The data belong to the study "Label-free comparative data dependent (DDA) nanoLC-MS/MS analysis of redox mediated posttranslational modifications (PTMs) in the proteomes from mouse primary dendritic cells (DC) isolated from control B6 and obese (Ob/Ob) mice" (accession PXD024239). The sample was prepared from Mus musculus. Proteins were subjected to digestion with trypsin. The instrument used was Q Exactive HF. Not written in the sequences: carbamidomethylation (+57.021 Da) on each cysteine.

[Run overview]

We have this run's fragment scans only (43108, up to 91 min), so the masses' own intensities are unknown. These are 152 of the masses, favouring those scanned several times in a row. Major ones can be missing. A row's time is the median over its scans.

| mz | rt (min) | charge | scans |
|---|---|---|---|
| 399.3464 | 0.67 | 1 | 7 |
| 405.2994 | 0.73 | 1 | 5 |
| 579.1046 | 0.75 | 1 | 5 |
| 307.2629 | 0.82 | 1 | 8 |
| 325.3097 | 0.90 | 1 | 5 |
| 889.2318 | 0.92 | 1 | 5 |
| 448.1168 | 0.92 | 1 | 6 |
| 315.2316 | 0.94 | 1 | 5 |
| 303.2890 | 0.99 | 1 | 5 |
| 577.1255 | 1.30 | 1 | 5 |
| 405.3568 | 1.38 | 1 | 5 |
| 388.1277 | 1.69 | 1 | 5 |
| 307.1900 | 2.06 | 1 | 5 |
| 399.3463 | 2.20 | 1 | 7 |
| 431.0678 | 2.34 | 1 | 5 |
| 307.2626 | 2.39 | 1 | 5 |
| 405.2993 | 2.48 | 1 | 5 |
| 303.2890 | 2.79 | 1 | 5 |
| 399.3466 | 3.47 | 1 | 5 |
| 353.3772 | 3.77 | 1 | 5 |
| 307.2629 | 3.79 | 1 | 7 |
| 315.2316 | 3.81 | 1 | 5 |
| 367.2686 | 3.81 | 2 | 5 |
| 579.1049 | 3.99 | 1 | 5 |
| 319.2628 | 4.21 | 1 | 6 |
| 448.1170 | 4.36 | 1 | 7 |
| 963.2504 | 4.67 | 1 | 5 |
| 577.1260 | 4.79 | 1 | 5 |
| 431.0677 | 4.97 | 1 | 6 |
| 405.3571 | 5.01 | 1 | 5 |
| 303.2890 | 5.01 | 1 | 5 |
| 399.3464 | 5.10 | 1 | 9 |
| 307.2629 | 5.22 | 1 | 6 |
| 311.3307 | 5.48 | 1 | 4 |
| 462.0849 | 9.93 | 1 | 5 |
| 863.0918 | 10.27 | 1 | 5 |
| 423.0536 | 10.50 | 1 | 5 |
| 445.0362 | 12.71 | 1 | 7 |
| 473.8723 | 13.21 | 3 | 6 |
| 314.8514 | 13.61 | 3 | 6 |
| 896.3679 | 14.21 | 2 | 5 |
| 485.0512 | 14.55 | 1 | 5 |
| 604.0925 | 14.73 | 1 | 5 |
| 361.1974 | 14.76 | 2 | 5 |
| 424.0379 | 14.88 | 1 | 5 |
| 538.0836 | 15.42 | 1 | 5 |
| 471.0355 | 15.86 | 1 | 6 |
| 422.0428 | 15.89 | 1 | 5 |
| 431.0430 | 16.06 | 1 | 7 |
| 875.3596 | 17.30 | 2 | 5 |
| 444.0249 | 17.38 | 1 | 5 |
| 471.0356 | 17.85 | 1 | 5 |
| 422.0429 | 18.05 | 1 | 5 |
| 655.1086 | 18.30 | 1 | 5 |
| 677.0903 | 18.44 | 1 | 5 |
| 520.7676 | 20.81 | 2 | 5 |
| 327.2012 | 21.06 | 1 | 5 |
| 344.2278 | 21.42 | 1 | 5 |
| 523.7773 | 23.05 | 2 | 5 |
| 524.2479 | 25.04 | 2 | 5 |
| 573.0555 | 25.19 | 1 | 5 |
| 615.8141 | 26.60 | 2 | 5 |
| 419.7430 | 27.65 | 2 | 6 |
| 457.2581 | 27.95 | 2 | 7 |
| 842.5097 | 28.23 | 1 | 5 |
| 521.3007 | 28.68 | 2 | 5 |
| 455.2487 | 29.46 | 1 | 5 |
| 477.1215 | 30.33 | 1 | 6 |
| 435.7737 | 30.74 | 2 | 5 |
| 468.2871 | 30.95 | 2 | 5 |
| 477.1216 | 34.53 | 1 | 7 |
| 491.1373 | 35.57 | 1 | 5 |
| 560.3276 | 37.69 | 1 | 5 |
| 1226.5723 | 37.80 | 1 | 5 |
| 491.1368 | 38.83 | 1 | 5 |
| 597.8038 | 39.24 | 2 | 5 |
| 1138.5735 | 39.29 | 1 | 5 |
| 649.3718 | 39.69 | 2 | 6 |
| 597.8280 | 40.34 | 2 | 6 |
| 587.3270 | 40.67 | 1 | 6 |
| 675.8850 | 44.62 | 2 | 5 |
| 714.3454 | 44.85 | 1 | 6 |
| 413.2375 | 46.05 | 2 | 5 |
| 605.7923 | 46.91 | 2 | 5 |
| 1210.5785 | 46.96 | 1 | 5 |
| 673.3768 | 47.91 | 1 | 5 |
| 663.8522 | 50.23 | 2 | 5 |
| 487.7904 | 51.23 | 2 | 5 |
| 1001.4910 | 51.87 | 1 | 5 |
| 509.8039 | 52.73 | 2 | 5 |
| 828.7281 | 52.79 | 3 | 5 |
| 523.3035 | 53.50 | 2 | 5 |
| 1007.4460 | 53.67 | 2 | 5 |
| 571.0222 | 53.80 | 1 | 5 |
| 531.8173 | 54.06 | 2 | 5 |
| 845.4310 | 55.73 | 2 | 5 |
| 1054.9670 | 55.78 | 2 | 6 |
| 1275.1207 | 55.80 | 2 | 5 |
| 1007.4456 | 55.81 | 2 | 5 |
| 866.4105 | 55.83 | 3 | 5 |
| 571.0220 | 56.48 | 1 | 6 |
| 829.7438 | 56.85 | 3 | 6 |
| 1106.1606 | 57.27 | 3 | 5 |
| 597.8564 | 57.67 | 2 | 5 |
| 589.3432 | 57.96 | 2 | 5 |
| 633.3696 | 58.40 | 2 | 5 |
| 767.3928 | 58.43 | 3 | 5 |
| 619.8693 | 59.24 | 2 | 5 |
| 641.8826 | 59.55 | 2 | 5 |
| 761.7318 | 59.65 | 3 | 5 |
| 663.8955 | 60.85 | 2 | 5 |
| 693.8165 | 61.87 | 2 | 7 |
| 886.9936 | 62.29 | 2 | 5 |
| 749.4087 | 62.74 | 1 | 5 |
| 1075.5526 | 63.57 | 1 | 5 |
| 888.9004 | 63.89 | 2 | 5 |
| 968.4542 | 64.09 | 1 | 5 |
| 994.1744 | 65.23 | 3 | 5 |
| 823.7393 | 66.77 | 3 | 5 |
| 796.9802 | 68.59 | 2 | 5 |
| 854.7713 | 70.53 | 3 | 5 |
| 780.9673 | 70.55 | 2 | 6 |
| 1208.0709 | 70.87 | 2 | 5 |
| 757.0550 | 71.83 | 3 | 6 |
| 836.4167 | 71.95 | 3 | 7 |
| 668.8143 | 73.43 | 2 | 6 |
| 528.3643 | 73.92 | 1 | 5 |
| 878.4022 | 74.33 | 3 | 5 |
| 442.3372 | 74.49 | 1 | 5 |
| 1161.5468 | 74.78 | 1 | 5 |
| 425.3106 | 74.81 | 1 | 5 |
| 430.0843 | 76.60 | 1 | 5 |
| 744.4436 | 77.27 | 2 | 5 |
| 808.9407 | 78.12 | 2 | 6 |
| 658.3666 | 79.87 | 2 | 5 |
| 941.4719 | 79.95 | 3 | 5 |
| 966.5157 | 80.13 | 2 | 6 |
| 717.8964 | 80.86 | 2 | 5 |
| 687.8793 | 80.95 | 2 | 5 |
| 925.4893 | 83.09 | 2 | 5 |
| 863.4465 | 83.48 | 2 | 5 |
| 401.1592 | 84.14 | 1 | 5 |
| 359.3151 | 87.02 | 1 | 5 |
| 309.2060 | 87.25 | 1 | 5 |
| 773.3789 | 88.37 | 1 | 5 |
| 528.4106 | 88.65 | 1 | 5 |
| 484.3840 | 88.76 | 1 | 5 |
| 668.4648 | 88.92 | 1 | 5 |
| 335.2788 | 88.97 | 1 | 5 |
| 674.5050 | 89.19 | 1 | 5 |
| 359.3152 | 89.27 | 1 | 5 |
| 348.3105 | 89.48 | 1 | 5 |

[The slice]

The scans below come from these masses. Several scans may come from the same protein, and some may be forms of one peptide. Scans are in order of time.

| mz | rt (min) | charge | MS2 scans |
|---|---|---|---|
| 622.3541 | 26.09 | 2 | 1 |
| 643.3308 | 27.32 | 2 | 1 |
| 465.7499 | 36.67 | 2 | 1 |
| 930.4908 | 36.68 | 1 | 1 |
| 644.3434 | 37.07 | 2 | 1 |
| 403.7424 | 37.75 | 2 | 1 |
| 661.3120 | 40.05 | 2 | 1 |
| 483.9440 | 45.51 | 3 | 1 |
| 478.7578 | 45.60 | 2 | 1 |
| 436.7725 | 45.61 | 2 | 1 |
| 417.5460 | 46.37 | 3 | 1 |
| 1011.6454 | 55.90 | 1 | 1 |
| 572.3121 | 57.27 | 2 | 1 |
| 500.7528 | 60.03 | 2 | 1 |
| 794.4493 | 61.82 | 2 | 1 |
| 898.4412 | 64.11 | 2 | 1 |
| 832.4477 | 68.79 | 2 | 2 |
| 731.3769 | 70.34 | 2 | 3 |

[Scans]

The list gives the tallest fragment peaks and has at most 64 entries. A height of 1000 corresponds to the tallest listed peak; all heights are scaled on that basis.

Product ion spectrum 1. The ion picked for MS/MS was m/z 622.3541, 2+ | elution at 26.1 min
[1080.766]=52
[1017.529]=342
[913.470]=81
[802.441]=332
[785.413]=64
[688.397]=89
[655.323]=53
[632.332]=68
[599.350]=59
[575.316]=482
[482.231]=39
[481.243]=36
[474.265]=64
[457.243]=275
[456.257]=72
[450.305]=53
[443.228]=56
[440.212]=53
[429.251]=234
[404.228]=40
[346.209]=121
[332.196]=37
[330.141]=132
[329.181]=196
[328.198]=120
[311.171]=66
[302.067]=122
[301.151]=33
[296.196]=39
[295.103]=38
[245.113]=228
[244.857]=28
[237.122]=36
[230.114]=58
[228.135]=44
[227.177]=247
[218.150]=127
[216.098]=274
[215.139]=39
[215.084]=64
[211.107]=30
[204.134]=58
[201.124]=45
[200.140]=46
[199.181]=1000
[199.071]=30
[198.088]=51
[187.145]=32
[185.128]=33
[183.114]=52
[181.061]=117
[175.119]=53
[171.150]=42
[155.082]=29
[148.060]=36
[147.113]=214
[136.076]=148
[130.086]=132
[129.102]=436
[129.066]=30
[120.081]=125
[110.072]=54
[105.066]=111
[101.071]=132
Peak assignments:
- y1 +K, 147.113
- y2 +A, 218.150
- y3 +Q, 346.209
- y4 +Q, 474.265
- y5 +T, 575.316
- y6 +L, 688.397
- y7 +N, 802.441
- y9 +SQ, 1017.529
- b2 +LL, 227.177
- y1-H2O, 129.102
- y1-NH3, 130.086
- y2-H2O, 200.140
- y2-NH3, 201.124
- y3-H2O, 328.198
- y3-NH3, 329.181
- y4-H2O, 456.257
- y4-NH3, 457.243
- y7-NH3, 785.413
- y8-NH3, 913.470
- b3-H2O, 296.196
- a2, 199.181
- int LT-CO, 187.145
- int SQ-H2O, 198.088
- int LT, 215.139
- int SQ, 216.098
- int NL, 228.135
- int TQ, 230.114
- int SQN, 330.141
- int LSQN, 443.228
- Q immonium, 101.071
Interpretation: LLSQNLTQQAK
Estimated confidence: 0.99
Other contenders: n/a
Source protein: Dedicator of cytokinesis protein 2 (Dock2, Q8C3J5)

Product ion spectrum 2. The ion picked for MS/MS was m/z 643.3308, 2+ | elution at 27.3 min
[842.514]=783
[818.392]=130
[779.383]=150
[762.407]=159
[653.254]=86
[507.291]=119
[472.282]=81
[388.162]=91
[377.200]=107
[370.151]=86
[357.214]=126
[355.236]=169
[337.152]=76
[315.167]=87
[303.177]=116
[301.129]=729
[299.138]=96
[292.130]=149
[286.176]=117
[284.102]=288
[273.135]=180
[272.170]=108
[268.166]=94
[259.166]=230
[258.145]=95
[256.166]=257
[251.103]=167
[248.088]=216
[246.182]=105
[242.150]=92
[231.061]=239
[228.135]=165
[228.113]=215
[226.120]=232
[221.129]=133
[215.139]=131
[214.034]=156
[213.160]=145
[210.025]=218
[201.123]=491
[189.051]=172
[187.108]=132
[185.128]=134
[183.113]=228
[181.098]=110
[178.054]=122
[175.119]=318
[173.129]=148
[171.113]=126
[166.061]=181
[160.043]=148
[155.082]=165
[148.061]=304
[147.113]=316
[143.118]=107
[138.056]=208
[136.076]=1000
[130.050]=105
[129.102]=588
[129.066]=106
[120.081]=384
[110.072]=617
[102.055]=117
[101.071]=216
Peak assignments:
- y1 +K, 147.113
- y2 +V, 246.182
- b2 +YH, 301.129
- b3 +S, 388.162
- y1-H2O, 129.102
- y3-NH3, 357.214
- b3-H2O, 370.151
- a2, 273.135
- int SVV-H2O, 268.166
- int SVV, 286.176
- Q immonium, 101.071
- H immonium, 110.072
- Y immonium, 136.076
Interpretation: YHSVVYYQVK
Estimated confidence: 0.50
Other contenders: n/a
Source protein: Dedicator of cytokinesis protein 2 (Dock2, Q8C3J5), if the peptide is right

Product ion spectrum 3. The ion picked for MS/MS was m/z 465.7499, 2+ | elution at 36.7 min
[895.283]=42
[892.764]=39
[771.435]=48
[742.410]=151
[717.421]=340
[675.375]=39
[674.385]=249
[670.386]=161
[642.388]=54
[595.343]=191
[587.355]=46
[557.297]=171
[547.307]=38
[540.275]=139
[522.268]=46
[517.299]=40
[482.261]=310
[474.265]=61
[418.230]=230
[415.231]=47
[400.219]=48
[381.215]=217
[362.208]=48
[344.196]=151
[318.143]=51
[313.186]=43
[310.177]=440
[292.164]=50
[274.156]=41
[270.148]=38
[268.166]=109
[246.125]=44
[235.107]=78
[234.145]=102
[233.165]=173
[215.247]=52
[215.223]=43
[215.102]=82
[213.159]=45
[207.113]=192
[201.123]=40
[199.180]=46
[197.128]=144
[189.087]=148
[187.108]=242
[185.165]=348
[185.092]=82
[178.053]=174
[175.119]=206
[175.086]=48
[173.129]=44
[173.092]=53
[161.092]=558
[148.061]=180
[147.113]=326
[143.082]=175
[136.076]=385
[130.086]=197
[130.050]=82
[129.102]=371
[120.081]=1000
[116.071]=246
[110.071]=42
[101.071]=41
Peak assignments:
- y1 +K, 147.113
- y2 +Y, 310.177
- y3 +A, 381.215
- y4 +T, 482.261
- y5 +L, 595.343
- y6 +F, 742.410
- y7^2 +S, 415.231
- b2 +TS, 189.087
- y1-H2O, 129.102
- y1-NH3, 130.086
- y2-H2O, 292.164
- b3-H2O, 318.143
- a2, 161.092
- int TA, 173.092
- int SF-CO, 207.113
- int SF, 235.107
- int FLT-H2O, 344.196
- int FLT, 362.208
- F immonium, 120.081
- Y immonium, 136.076
Interpretation: TSFLTAYK
Estimated confidence: 0.99
Other contenders: n/a
Source protein: Dedicator of cytokinesis protein 2 (Dock2, Q8C3J5)

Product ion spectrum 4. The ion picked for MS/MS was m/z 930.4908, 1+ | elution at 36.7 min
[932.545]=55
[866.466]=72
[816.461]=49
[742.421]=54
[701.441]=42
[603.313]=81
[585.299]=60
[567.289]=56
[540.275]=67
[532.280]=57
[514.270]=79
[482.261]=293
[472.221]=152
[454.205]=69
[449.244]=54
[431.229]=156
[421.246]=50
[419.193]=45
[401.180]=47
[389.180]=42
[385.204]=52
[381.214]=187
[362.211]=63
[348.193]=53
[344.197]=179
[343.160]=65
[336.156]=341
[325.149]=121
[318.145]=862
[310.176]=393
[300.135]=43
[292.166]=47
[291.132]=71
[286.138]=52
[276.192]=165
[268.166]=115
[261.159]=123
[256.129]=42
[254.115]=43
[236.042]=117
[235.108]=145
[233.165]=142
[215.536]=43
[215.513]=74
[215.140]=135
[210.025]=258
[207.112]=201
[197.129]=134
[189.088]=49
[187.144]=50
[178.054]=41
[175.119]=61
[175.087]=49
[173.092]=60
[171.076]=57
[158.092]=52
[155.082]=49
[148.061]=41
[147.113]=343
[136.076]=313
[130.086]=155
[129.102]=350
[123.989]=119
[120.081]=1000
The same neutral mass as scan 3, at another charge and at about the same time. The peaks in common include that scan's b2, y1, y2, y3, y4 and y6.
Peak assignments:
- y1 +K, 147.113
- y2 +Y, 310.176
- y3 +A, 381.214
- y4 +T, 482.261
- y6 +FL, 742.421
- b2 +TS, 189.088
- b3 +F, 336.156
- b4 +L, 449.244
- y1-H2O, 129.102
- y2-H2O, 292.166
- b4-H2O, 431.229
- b5-H2O, 532.280
- b6-H2O, 603.313
- a4, 421.246
- int FLT-H2O, 344.197
- int SFL, 348.193
- int FLT, 362.211
- F immonium, 120.081
- Y immonium, 136.076
Interpretation: TSFLTAYK
Estimated confidence: 0.99
Other contenders: n/a
Source protein: Dedicator of cytokinesis protein 2 (Dock2, Q8C3J5)

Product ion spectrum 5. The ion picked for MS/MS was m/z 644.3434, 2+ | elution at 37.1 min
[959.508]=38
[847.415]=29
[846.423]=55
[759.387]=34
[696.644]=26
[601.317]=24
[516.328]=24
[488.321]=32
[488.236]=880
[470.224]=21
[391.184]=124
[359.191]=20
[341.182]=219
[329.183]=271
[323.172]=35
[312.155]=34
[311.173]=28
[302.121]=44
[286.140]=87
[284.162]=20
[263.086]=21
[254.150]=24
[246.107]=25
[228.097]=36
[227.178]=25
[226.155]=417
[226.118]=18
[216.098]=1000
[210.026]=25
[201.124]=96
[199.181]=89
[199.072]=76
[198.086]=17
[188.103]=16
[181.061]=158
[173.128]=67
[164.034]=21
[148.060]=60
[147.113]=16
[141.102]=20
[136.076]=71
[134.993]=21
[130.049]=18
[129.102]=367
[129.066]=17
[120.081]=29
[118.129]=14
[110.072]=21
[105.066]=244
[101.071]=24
Peak assignments:
- y1 +E, 148.060
- y2 +D, 263.086
- y3 +K, 391.184
- y4 +P, 488.236
- y5 +L, 601.317
- y7 +GT, 759.387
- y8 +S, 846.423
- y9 +L, 959.508
- b2 +SQ, 216.098
- b3 +L, 329.183
- y1-H2O, 130.049
- y4-H2O, 470.224
- b2-H2O, 198.086
- b2-NH3, 199.072
- b3-H2O, 311.173
- b3-NH3, 312.155
- a2, 188.103
- int LS-CO, 173.128
- int LS, 201.124
- int PK, 226.155
- int SGT-H2O, 228.097
- int SGT, 246.107
- int PKD, 341.182
- int LSGT, 359.191
- Q immonium, 101.071
Interpretation: SQLLSGTLPKDE
Estimated confidence: 0.99
Other contenders: n/a
Source protein: Dedicator of cytokinesis protein 2 (Dock2, Q8C3J5) (or a close relative)

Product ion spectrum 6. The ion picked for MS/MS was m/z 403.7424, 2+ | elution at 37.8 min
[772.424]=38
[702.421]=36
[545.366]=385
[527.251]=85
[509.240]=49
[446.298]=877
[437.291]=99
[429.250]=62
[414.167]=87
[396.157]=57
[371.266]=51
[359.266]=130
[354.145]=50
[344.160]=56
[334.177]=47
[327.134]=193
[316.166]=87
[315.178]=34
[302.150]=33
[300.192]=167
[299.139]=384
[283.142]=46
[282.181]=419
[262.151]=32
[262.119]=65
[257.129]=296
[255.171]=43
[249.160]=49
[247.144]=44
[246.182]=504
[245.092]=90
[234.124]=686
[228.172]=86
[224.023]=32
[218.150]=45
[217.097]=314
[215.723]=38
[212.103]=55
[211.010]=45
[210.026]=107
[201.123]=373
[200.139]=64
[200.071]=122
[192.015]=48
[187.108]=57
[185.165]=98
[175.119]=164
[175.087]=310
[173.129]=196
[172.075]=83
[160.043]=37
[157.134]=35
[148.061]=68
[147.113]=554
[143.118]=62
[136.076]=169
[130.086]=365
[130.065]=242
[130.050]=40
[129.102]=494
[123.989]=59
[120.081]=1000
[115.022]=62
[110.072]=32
Peak assignments:
- y1 +K, 147.113
- y2 +V, 246.182
- y3 +L, 359.266
- y4 +S, 446.298
- y5 +V, 545.366
- b2 +NF, 262.119
- y1-H2O, 129.102
- y1-NH3, 130.086
- y2-H2O, 228.172
- b2-NH3, 245.092
- b3-NH3, 344.160
- a2, 234.124
- int SL-CO, 173.129
- int VS, 187.108
- int SL, 201.123
- int FV, 247.144
- int VSL-H2O, 282.181
- int VSL, 300.192
- int FVS-H2O, 316.166
- int FVS, 334.177
- F immonium, 120.081
Interpretation: NFVSLVK
Estimated confidence: 0.99
Other contenders: n/a
Source protein: Dedicator of cytokinesis protein 2 (Dock2, Q8C3J5)

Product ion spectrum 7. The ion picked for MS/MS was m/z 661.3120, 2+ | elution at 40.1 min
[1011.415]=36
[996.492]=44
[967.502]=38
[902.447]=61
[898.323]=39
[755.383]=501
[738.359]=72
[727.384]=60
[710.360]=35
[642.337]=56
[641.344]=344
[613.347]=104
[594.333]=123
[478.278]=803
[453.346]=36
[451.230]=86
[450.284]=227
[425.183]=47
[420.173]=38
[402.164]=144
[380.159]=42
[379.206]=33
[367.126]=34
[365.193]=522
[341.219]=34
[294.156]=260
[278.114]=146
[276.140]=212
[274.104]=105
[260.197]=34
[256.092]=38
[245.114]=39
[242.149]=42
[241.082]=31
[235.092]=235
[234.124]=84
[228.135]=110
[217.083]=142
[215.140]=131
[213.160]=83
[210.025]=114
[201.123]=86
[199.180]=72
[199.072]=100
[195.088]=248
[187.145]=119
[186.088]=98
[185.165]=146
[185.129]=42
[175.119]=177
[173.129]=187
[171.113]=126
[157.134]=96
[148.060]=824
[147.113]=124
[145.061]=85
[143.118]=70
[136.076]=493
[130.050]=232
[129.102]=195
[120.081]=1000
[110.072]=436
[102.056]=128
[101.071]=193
Peak assignments:
- y1 +E, 148.060
- y2 +S, 235.092
- y4 +QG, 420.173
- b2 +HG, 195.088
- b3 +V, 294.156
- b4 +A, 365.193
- b5 +I, 478.278
- b6 +Y, 641.344
- b7 +N, 755.383
- b8 +F, 902.447
- y1-H2O, 130.050
- y2-H2O, 217.083
- y3-H2O, 274.104
- y4-H2O, 402.164
- b7-NH3, 738.359
- a5, 450.284
- a6, 613.347
- a7, 727.384
- int VA-CO, 143.118
- int GS, 145.061
- int AI-CO, 157.134
- int VA, 171.113
- int AI, 185.129
- int QG, 186.088
- int GVA, 228.135
- int YN, 278.114
- int GVAI, 341.219
- int YNF, 425.183
- Q immonium, 101.071
- E immonium, 102.056
- H immonium, 110.072
- F immonium, 120.081
- Y immonium, 136.076
Interpretation: HGVAIYNFQGSE
Estimated confidence: 0.99
Other contenders: n/a
Source protein: Dedicator of cytokinesis protein 2 (Dock2, Q8C3J5)

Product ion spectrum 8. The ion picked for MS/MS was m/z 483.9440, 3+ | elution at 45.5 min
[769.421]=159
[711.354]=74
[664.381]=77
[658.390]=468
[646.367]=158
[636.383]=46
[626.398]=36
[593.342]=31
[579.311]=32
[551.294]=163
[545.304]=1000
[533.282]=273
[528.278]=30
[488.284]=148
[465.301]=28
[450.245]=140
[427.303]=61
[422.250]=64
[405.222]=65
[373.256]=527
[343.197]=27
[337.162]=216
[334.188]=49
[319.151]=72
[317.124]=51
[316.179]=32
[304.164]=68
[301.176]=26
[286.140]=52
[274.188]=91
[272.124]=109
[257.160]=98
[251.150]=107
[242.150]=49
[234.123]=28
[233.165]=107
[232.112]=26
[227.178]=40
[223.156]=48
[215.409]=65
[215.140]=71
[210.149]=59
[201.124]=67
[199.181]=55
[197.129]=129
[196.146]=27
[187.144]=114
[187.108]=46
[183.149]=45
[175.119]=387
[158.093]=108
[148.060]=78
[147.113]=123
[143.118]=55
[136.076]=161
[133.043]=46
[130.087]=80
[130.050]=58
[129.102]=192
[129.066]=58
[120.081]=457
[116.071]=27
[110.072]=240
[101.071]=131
Peak assignments:
- y1 +R, 175.119
- y2 +V, 274.188
- y3 +V, 373.256
- y4 +D, 488.284
- y5 +G, 545.304
- y6 +I, 658.390
- b3 +AQH, 337.162
- b4 +L, 450.245
- b5 +T, 551.294
- b6 +L, 664.381
- y1-NH3, 158.093
- y2-NH3, 257.160
- y5-NH3, 528.278
- y7-NH3, 769.421
- b3-H2O, 319.151
- b5-H2O, 533.282
- b6-H2O, 646.367
- a4, 422.250
- a6, 636.383
- int LT-CO, 187.144
- int LT-H2O, 197.129
- int LT, 215.140
- int HL-CO, 223.156
- int LQ, 242.150
- int HL, 251.150
- int GDV, 272.124
- int IGD, 286.140
- int TLQ, 343.197
- Q immonium, 101.071
- H immonium, 110.072
Interpretation: AQHLTLQIGDVVR
Estimated confidence: 0.99
Other contenders: n/a
Source protein: Dedicator of cytokinesis protein 2 (Dock2, Q8C3J5)

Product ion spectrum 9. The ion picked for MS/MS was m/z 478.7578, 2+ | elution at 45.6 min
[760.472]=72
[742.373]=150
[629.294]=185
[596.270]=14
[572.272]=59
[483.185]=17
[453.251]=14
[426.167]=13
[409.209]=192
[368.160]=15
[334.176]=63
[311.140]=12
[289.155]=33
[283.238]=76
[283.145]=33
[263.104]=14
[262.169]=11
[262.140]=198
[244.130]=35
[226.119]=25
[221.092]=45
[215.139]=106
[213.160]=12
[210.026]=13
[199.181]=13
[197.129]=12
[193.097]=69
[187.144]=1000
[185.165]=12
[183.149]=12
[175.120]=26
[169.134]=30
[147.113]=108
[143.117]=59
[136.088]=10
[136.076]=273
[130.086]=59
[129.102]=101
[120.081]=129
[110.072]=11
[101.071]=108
Peak assignments:
- y1 +K, 147.113
- y2 +D, 262.140
- y3 +F, 409.209
- y4 +Y, 572.272
- y5 +G, 629.294
- y6 +I, 742.373
- b2 +TI, 215.139
- y1-H2O, 129.102
- y1-NH3, 130.086
- y2-H2O, 244.130
- b2-H2O, 197.129
- a2, 187.144
- int GY-CO, 193.097
- int GY, 221.092
- int FD, 263.104
- int YF-CO, 283.145
- int YF, 311.140
- int IGY, 334.176
- int GYF, 368.160
- int YFD, 426.167
- int GYFD, 483.185
- F immonium, 120.081
- Y immonium, 136.076
Interpretation: TIIGYFDK
Estimated confidence: 0.99
Other contenders: n/a
Source protein: Dedicator of cytokinesis protein 2 (Dock2, Q8C3J5)

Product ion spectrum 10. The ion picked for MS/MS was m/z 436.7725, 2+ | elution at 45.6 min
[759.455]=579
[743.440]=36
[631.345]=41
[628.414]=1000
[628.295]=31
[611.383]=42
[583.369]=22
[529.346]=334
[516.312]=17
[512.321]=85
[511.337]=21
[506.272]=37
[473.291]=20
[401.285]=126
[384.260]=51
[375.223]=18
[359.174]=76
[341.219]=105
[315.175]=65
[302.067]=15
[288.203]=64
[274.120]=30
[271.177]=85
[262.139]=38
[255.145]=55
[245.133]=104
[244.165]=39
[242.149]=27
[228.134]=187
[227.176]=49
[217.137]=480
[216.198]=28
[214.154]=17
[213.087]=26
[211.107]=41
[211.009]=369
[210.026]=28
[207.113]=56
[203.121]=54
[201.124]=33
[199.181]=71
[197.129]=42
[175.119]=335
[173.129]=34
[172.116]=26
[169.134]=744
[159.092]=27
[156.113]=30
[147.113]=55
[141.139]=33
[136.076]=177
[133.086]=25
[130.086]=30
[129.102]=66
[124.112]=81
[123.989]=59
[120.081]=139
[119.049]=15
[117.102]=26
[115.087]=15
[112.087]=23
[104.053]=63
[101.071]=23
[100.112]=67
Peak assignments:
- y1 +R, 175.119
- y2 +L, 288.203
- y3 +L, 401.285
- y4 +Q, 529.346
- y5 +V, 628.414
- y6 +M, 759.455
- b2 +IM, 245.133
- y2-NH3, 271.177
- y3-NH3, 384.260
- y4-H2O, 511.337
- y4-NH3, 512.321
- y5-NH3, 611.383
- a2, 217.137
- int LL-CO, 199.181
- int QL-CO, 214.154
- int LL, 227.176
- int VQ, 228.134
- int QL, 242.149
- int VQL, 341.219
- int MVQ, 359.174
- Q immonium, 101.071
- M immonium, 104.053
- R-NH3 immonium, 112.087
Interpretation: IMVQLLR
Estimated confidence: 0.99
Other contenders: n/a
Source protein: Dedicator of cytokinesis protein 2 (Dock2, Q8C3J5)

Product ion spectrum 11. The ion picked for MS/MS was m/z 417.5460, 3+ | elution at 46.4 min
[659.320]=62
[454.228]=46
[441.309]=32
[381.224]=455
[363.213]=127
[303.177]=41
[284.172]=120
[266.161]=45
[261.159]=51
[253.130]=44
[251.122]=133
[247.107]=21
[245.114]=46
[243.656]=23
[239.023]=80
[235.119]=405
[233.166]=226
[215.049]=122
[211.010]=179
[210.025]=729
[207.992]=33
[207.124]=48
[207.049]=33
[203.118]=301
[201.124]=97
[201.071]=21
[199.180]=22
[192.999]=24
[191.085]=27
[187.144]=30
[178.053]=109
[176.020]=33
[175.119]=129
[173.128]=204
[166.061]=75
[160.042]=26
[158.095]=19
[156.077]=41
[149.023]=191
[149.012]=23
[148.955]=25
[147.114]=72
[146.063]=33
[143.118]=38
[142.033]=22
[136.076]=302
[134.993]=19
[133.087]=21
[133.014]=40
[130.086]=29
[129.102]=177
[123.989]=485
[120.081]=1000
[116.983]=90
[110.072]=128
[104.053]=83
Peak assignments:
- y1 +K, 147.114
- y2 +H, 284.172
- y3 +P, 381.224
- y5 +YD, 659.320
- b2 +LF, 261.159
- y1-H2O, 129.102
- y1-NH3, 130.086
- y2-H2O, 266.161
- y3-H2O, 363.213
- a2, 233.166
- M immonium, 104.053
- H immonium, 110.072
- F immonium, 120.081
- Y immonium, 136.076
Interpretation: LFMSLYDPHK
Estimated confidence: 0.70
Other contenders: n/a
Source protein: Dedicator of cytokinesis protein 2 (Dock2, Q8C3J5), if the peptide is right

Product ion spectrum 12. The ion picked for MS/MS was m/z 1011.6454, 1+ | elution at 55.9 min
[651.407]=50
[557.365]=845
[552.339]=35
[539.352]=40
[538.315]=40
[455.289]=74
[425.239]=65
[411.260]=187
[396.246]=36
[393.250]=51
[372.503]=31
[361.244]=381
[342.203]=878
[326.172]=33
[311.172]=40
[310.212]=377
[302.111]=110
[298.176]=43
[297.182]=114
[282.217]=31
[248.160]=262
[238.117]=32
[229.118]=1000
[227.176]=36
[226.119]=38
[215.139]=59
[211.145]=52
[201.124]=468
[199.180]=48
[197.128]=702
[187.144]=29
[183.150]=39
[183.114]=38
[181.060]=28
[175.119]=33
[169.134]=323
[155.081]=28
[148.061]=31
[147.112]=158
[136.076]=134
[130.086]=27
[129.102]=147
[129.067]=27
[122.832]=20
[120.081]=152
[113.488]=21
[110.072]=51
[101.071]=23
Peak assignments:
- y1 +K, 147.112
- y2 +T, 248.160
- y3 +I, 361.244
- y5 +PV, 557.365
- b2 +DI, 229.118
- b3 +L, 342.203
- b4 +L, 455.289
- b5 +P, 552.339
- b6 +V, 651.407
- y1-H2O, 129.102
- y5-H2O, 539.352
- a2, 201.124
- int PV-CO, 169.134
- int LP-CO, 183.150
- int IT-CO, 187.144
- int PV, 197.128
- int IL-CO, 199.180
- int LP, 211.145
- int IT, 215.139
- int IL, 227.176
- int LPV, 310.212
- int PVIT, 411.260
Interpretation: DILLPVITK
Estimated confidence: 0.99
Other contenders: n/a
Source protein: Dedicator of cytokinesis protein 2 (Dock2, Q8C3J5)

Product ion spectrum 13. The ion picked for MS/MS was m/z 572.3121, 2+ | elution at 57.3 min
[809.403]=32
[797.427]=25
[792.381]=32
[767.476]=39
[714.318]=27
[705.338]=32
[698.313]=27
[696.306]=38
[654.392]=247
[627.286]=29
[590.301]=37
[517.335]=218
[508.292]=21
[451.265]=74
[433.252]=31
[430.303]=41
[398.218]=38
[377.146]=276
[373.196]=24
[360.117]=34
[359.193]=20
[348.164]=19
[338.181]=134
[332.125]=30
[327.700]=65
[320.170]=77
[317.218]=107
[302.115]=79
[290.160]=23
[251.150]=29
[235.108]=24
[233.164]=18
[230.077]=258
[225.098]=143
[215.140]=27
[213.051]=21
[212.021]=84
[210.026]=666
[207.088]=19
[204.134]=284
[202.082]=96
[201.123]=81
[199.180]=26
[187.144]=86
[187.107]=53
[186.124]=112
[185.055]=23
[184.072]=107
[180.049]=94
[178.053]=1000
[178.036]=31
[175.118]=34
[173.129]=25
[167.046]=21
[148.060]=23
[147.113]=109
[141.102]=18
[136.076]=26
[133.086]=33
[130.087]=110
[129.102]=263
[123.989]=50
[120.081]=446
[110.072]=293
Peak assignments:
- y1 +K, 147.113
- y2 +G, 204.134
- y3 +L, 317.218
- y4 +L, 430.303
- y5 +S, 517.335
- y6 +H, 654.392
- y6^2, 327.700
- y7 +L, 767.476
- b2 +ND, 230.077
- b3 +F, 377.146
- b5 +LH, 627.286
- b6 +S, 714.318
- y1-H2O, 129.102
- y1-NH3, 130.087
- y2-H2O, 186.124
- y2-NH3, 187.107
- b2-NH3, 213.051
- b3-NH3, 360.117
- b6-H2O, 696.306
- a2, 202.082
- int SL-CO, 173.129
- int SL, 201.123
- int HS-H2O, 207.088
- int HS, 225.098
- int LH, 251.150
- int LHS-H2O, 320.170
- int LHS, 338.181
- int FLH, 398.218
- int LHSL, 451.265
- H immonium, 110.072
- F immonium, 120.081
Interpretation: NDFLHSLLGK
Estimated confidence: 0.99
Other contenders: n/a
Source protein: Dedicator of cytokinesis protein 2 (Dock2, Q8C3J5)

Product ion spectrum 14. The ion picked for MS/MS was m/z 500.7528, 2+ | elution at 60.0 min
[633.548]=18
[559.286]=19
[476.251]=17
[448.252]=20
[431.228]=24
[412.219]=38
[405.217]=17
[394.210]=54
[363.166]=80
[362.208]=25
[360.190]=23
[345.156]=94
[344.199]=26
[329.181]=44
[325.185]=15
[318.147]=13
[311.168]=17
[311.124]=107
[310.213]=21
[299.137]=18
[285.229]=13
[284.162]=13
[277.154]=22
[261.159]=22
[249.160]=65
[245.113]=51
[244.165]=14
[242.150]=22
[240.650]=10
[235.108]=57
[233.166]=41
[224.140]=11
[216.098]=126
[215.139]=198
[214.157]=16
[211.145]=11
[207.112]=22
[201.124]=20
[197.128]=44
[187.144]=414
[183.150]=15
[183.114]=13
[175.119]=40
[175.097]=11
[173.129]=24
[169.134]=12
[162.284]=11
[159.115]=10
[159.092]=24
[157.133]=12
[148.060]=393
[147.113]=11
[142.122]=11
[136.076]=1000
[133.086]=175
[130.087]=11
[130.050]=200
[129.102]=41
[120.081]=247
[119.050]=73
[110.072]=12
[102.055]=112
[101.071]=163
Peak assignments:
- y1 +E, 148.060
- y2 +Y, 311.124
- b2 +TL, 215.139
- b3 +F, 362.208
- y1-H2O, 130.050
- b2-H2O, 197.128
- b3-H2O, 344.199
- b4-H2O, 431.228
- b5-H2O, 559.286
- a2, 187.144
- int FS-CO, 207.112
- int QL-CO, 214.157
- int SQ, 216.098
- int LF-CO, 233.166
- int FS, 235.108
- int QL, 242.150
- int LY-CO, 249.160
- int LF, 261.159
- int LY, 277.154
- int SQL, 329.181
- int FSQ-H2O, 345.156
- int FSQ, 363.166
- int QLY, 405.217
- int LFSQ, 476.251
- Q immonium, 101.071
- E immonium, 102.055
- F immonium, 120.081
- Y immonium, 136.076
Interpretation: TLFSQLYE
Estimated confidence: 0.85
Other contenders: n/a
Source protein: Dedicator of cytokinesis protein 2 (Dock2, Q8C3J5)

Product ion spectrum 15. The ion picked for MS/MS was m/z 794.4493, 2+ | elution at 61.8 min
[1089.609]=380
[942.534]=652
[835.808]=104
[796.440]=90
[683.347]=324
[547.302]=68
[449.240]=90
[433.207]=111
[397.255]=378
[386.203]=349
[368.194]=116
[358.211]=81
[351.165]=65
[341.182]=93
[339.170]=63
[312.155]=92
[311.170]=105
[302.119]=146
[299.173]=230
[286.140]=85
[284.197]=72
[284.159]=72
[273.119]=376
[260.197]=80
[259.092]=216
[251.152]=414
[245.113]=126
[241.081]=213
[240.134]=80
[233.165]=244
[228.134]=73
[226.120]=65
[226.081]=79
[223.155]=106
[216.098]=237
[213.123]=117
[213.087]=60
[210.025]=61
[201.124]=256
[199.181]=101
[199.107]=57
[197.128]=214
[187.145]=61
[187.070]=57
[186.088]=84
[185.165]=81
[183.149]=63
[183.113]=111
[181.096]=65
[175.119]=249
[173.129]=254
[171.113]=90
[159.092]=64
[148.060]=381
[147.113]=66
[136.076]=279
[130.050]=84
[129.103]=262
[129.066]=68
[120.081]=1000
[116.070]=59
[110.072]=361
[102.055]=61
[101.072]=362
Peak assignments:
- y1 +K, 147.113
- y2 +L, 260.197
- y3 +H, 397.255
- y8, 942.534
- y9 +F, 1089.609
- b2 +LS, 201.124
- b4 +QG, 386.203
- y1-H2O, 129.103
- b2-H2O, 183.113
- b3-H2O, 311.170
- b3-NH3, 312.155
- b4-H2O, 368.194
- a2, 173.129
- a4, 358.211
- int SQG, 273.119
- int PTS, 286.140
- int QGI, 299.173
- int FPTS, 433.207
- int TSFI, 449.240
- int PTSFIH, 683.347
- Q immonium, 101.072
- H immonium, 110.072
- F immonium, 120.081
Interpretation: LSQGIFPTSFIHLK
Estimated confidence: 0.99
Other contenders: n/a
Source protein: Dedicator of cytokinesis protein 2 (Dock2, Q8C3J5)

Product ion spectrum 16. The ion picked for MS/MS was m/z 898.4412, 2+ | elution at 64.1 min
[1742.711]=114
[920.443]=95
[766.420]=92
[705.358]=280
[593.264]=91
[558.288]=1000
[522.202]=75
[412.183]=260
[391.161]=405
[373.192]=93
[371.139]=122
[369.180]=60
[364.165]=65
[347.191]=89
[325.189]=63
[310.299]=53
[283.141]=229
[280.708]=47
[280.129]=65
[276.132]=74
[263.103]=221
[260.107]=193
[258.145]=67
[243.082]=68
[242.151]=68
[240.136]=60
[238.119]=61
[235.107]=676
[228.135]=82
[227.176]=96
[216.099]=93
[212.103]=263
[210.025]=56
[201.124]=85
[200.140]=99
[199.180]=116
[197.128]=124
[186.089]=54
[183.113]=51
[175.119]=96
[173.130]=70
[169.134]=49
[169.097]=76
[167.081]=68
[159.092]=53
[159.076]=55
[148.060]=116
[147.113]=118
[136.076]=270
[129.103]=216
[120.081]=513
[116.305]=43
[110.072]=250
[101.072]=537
Peak assignments:
- y1 +K, 147.113
- y3 +AE, 347.191
- y5 +PN, 558.288
- y6 +F, 705.358
- y8 +SQ, 920.443
- b2 +DF, 263.103
- b3 +Q, 391.161
- b4 +M, 522.202
- y1-H2O, 129.103
- y2-H2O, 258.145
- a2, 235.107
- int LS-CO, 173.130
- int LS-H2O, 183.113
- int NA, 186.089
- int LL-CO, 199.180
- int LS, 201.124
- int PN, 212.103
- int SQ, 216.099
- int LL, 227.176
- int QL, 242.151
- int QM, 260.107
- int FQ, 276.132
- int PNA, 283.141
- int MQL, 373.192
- int PNAE, 412.183
- Q immonium, 101.072
- F immonium, 120.081
Interpretation: DFQMQLLSQFPNAEK
Estimated confidence: 0.99
Other contenders: n/a
Source protein: Dedicator of cytokinesis protein 2 (Dock2, Q8C3J5)

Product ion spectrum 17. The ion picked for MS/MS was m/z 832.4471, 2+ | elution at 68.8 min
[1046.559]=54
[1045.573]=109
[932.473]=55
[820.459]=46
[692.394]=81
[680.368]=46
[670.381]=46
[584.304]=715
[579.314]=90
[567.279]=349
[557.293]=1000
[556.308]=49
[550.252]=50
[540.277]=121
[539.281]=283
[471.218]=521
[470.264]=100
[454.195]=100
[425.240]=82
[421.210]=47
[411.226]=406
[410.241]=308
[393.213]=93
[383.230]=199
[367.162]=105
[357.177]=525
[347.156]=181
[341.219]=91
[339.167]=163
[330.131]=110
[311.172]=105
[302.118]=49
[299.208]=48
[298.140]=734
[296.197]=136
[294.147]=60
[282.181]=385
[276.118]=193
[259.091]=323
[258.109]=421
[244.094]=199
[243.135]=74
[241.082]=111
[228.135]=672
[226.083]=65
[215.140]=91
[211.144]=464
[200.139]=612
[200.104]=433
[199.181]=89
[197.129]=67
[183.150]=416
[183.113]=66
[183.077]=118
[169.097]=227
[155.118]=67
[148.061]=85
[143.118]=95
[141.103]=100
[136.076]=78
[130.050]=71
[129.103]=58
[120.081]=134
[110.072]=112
Peak assignments:
- y1 +E, 148.061
- y2 +Q, 276.118
- y3 +A, 347.156
- y5 +PL, 557.293
- y6 +I, 670.381
- b2 +NI, 228.135
- b3 +E, 357.177
- b4 +N, 471.218
- b5 +I, 584.304
- y1-H2O, 130.050
- y2-H2O, 258.109
- y2-NH3, 259.091
- y3-NH3, 330.131
- y5-H2O, 539.281
- b3-H2O, 339.167
- b4-NH3, 454.195
- b5-NH3, 567.279
- b6-NH3, 680.368
- a2, 200.139
- a5, 556.308
- int PA-CO, 141.103
- int PA, 169.097
- int IP-CO, 183.150
- int AQ, 200.104
- int IP, 211.144
- int IE-CO, 215.140
- int EN-H2O, 226.083
- int IE, 243.135
- int EN, 244.094
- int IPA, 282.181
- int PAE, 298.140
- int NII, 341.219
- int PLAQ, 410.241
- int IPAE, 411.226
- int IENI, 470.264
Interpretation: NIENIIPAEIPLAQE
Estimated confidence: 0.99
Other contenders: n/a
Source protein: Dedicator of cytokinesis protein 2 (Dock2, Q8C3J5)

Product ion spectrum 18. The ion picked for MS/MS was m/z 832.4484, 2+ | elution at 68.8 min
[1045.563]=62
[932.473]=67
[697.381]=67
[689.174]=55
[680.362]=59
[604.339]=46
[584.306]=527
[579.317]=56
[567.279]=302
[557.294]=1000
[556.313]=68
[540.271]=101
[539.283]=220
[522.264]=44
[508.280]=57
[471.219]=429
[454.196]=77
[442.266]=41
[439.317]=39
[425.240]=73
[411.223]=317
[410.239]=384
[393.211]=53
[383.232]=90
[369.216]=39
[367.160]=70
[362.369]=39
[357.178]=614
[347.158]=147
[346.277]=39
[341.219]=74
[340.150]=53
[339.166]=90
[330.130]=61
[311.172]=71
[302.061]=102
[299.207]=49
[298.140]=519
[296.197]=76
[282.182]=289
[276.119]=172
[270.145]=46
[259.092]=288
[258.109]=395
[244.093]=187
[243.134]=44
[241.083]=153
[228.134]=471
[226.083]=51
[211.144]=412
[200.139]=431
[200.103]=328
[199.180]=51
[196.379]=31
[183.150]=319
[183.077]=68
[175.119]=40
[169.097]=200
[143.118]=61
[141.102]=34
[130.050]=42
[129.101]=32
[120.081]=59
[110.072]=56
Same precursor as scan 17 and at about the same time. Recurring here: scan 17's b2, b3, b4, b5, y2, y3 and y5.
Peak assignments:
- y2 +QE, 276.119
- y3 +A, 347.158
- y5 +PL, 557.294
- b2 +NI, 228.134
- b3 +E, 357.178
- b4 +N, 471.219
- b5 +I, 584.306
- b6 +I, 697.381
- y1-H2O, 130.050
- y2-H2O, 258.109
- y2-NH3, 259.092
- y3-NH3, 330.130
- y5-H2O, 539.283
- y5-NH3, 540.271
- b3-H2O, 339.166
- b3-NH3, 340.150
- b4-NH3, 454.196
- b5-NH3, 567.279
- b6-NH3, 680.362
- a2, 200.139
- a5, 556.313
- int PA-CO, 141.102
- int PA, 169.097
- int IP-CO, 183.150
- int AQ, 200.103
- int IP, 211.144
- int EN-H2O, 226.083
- int IE, 243.134
- int EN, 244.093
- int IPA, 282.182
- int PAE, 298.140
- int NII, 341.219
- int PLAQ, 410.239
- int IPAE, 411.223
- int PAEIP, 508.280
Interpretation: NIENIIPAEIPLAQE
Estimated confidence: 0.99
Other contenders: n/a
Source protein: Dedicator of cytokinesis protein 2 (Dock2, Q8C3J5)

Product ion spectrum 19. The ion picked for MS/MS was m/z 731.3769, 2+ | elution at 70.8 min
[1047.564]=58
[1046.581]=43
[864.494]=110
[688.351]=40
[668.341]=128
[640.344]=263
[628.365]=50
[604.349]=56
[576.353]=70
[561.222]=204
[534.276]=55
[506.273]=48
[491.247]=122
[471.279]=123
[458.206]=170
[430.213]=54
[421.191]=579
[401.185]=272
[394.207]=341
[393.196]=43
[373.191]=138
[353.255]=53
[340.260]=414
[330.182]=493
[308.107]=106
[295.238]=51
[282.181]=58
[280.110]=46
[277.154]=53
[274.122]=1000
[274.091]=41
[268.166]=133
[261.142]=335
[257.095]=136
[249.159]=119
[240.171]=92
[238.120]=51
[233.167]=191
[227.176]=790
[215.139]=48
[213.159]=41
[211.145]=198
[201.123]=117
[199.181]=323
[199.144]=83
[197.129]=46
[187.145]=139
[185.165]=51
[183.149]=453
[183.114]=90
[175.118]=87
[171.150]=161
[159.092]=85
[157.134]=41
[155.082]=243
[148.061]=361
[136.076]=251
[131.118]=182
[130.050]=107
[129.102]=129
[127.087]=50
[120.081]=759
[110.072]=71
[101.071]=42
Peak assignments:
- y1 +E, 148.061
- y2 +L, 261.142
- y4 +PI, 471.279
- b2 +IC, 274.122
- b3 +F, 421.191
- b4 +I, 534.276
- b6 +PG, 688.351
- y1-H2O, 130.050
- a3, 393.196
- int IPG, 268.166
- int PGM[Oxidation]V, 401.185
- int PGM[Oxidation]VG, 458.206
- F immonium, 120.081
Interpretation: ICFIPGM[Oxidation]VGPILE
Estimated confidence: 0.99
Other contenders: n/a
Source protein: Dedicator of cytokinesis protein 2 (Dock2, Q8C3J5)

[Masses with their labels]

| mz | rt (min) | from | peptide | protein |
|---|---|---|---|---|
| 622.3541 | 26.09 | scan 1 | LLSQNLTQQAK | Dock2 |
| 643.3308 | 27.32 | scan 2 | YHSVVYYQVK (only a guess) | Dock2, if the peptide is right |
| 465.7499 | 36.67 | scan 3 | TSFLTAYK | Dock2 |
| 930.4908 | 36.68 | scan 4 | TSFLTAYK | Dock2 |
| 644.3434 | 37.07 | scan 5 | SQLLSGTLPKDE | Dock2 (or a close relative) |
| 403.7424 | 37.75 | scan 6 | NFVSLVK | Dock2 |
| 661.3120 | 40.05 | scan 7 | HGVAIYNFQGSE | Dock2 |
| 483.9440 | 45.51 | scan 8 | AQHLTLQIGDVVR | Dock2 |
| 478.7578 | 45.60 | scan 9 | TIIGYFDK | Dock2 |
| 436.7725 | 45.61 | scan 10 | IMVQLLR | Dock2 |
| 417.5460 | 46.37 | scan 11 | LFMSLYDPHK (uncertain) | Dock2, if the peptide is right |
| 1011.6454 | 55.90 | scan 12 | DILLPVITK | Dock2 |
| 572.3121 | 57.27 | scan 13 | NDFLHSLLGK | Dock2 |
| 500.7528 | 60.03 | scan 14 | TLFSQLYE | Dock2 |
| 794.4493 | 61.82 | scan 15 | LSQGIFPTSFIHLK | Dock2 |
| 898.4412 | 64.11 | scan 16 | DFQMQLLSQFPNAEK | Dock2 |
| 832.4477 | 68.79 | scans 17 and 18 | NIENIIPAEIPLAQE | Dock2 |
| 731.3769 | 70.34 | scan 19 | ICFIPGM[Oxidation]VGPILE | Dock2 |

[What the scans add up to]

- Scans 1, 3, 4, 5, 6, 7, 8, 9, 10, 12, 13, 14, 15, 16, 17, 18 and 19: 15 peptides of Dedicator of cytokinesis protein 2 (Dock2, Q8C3J5). These scans cover residues 12-36, 54-67, 76-90, 129-140, 357-366, 752-759, 855-863, 910-916, 1081-1093, 1172-1178, 1282-1289, 1316-1326, 1372-1386 and 1466-1473 of its 1828 residues. 1 of the peptides could also come from a close relative. Scans 2 and 11 may belong here too.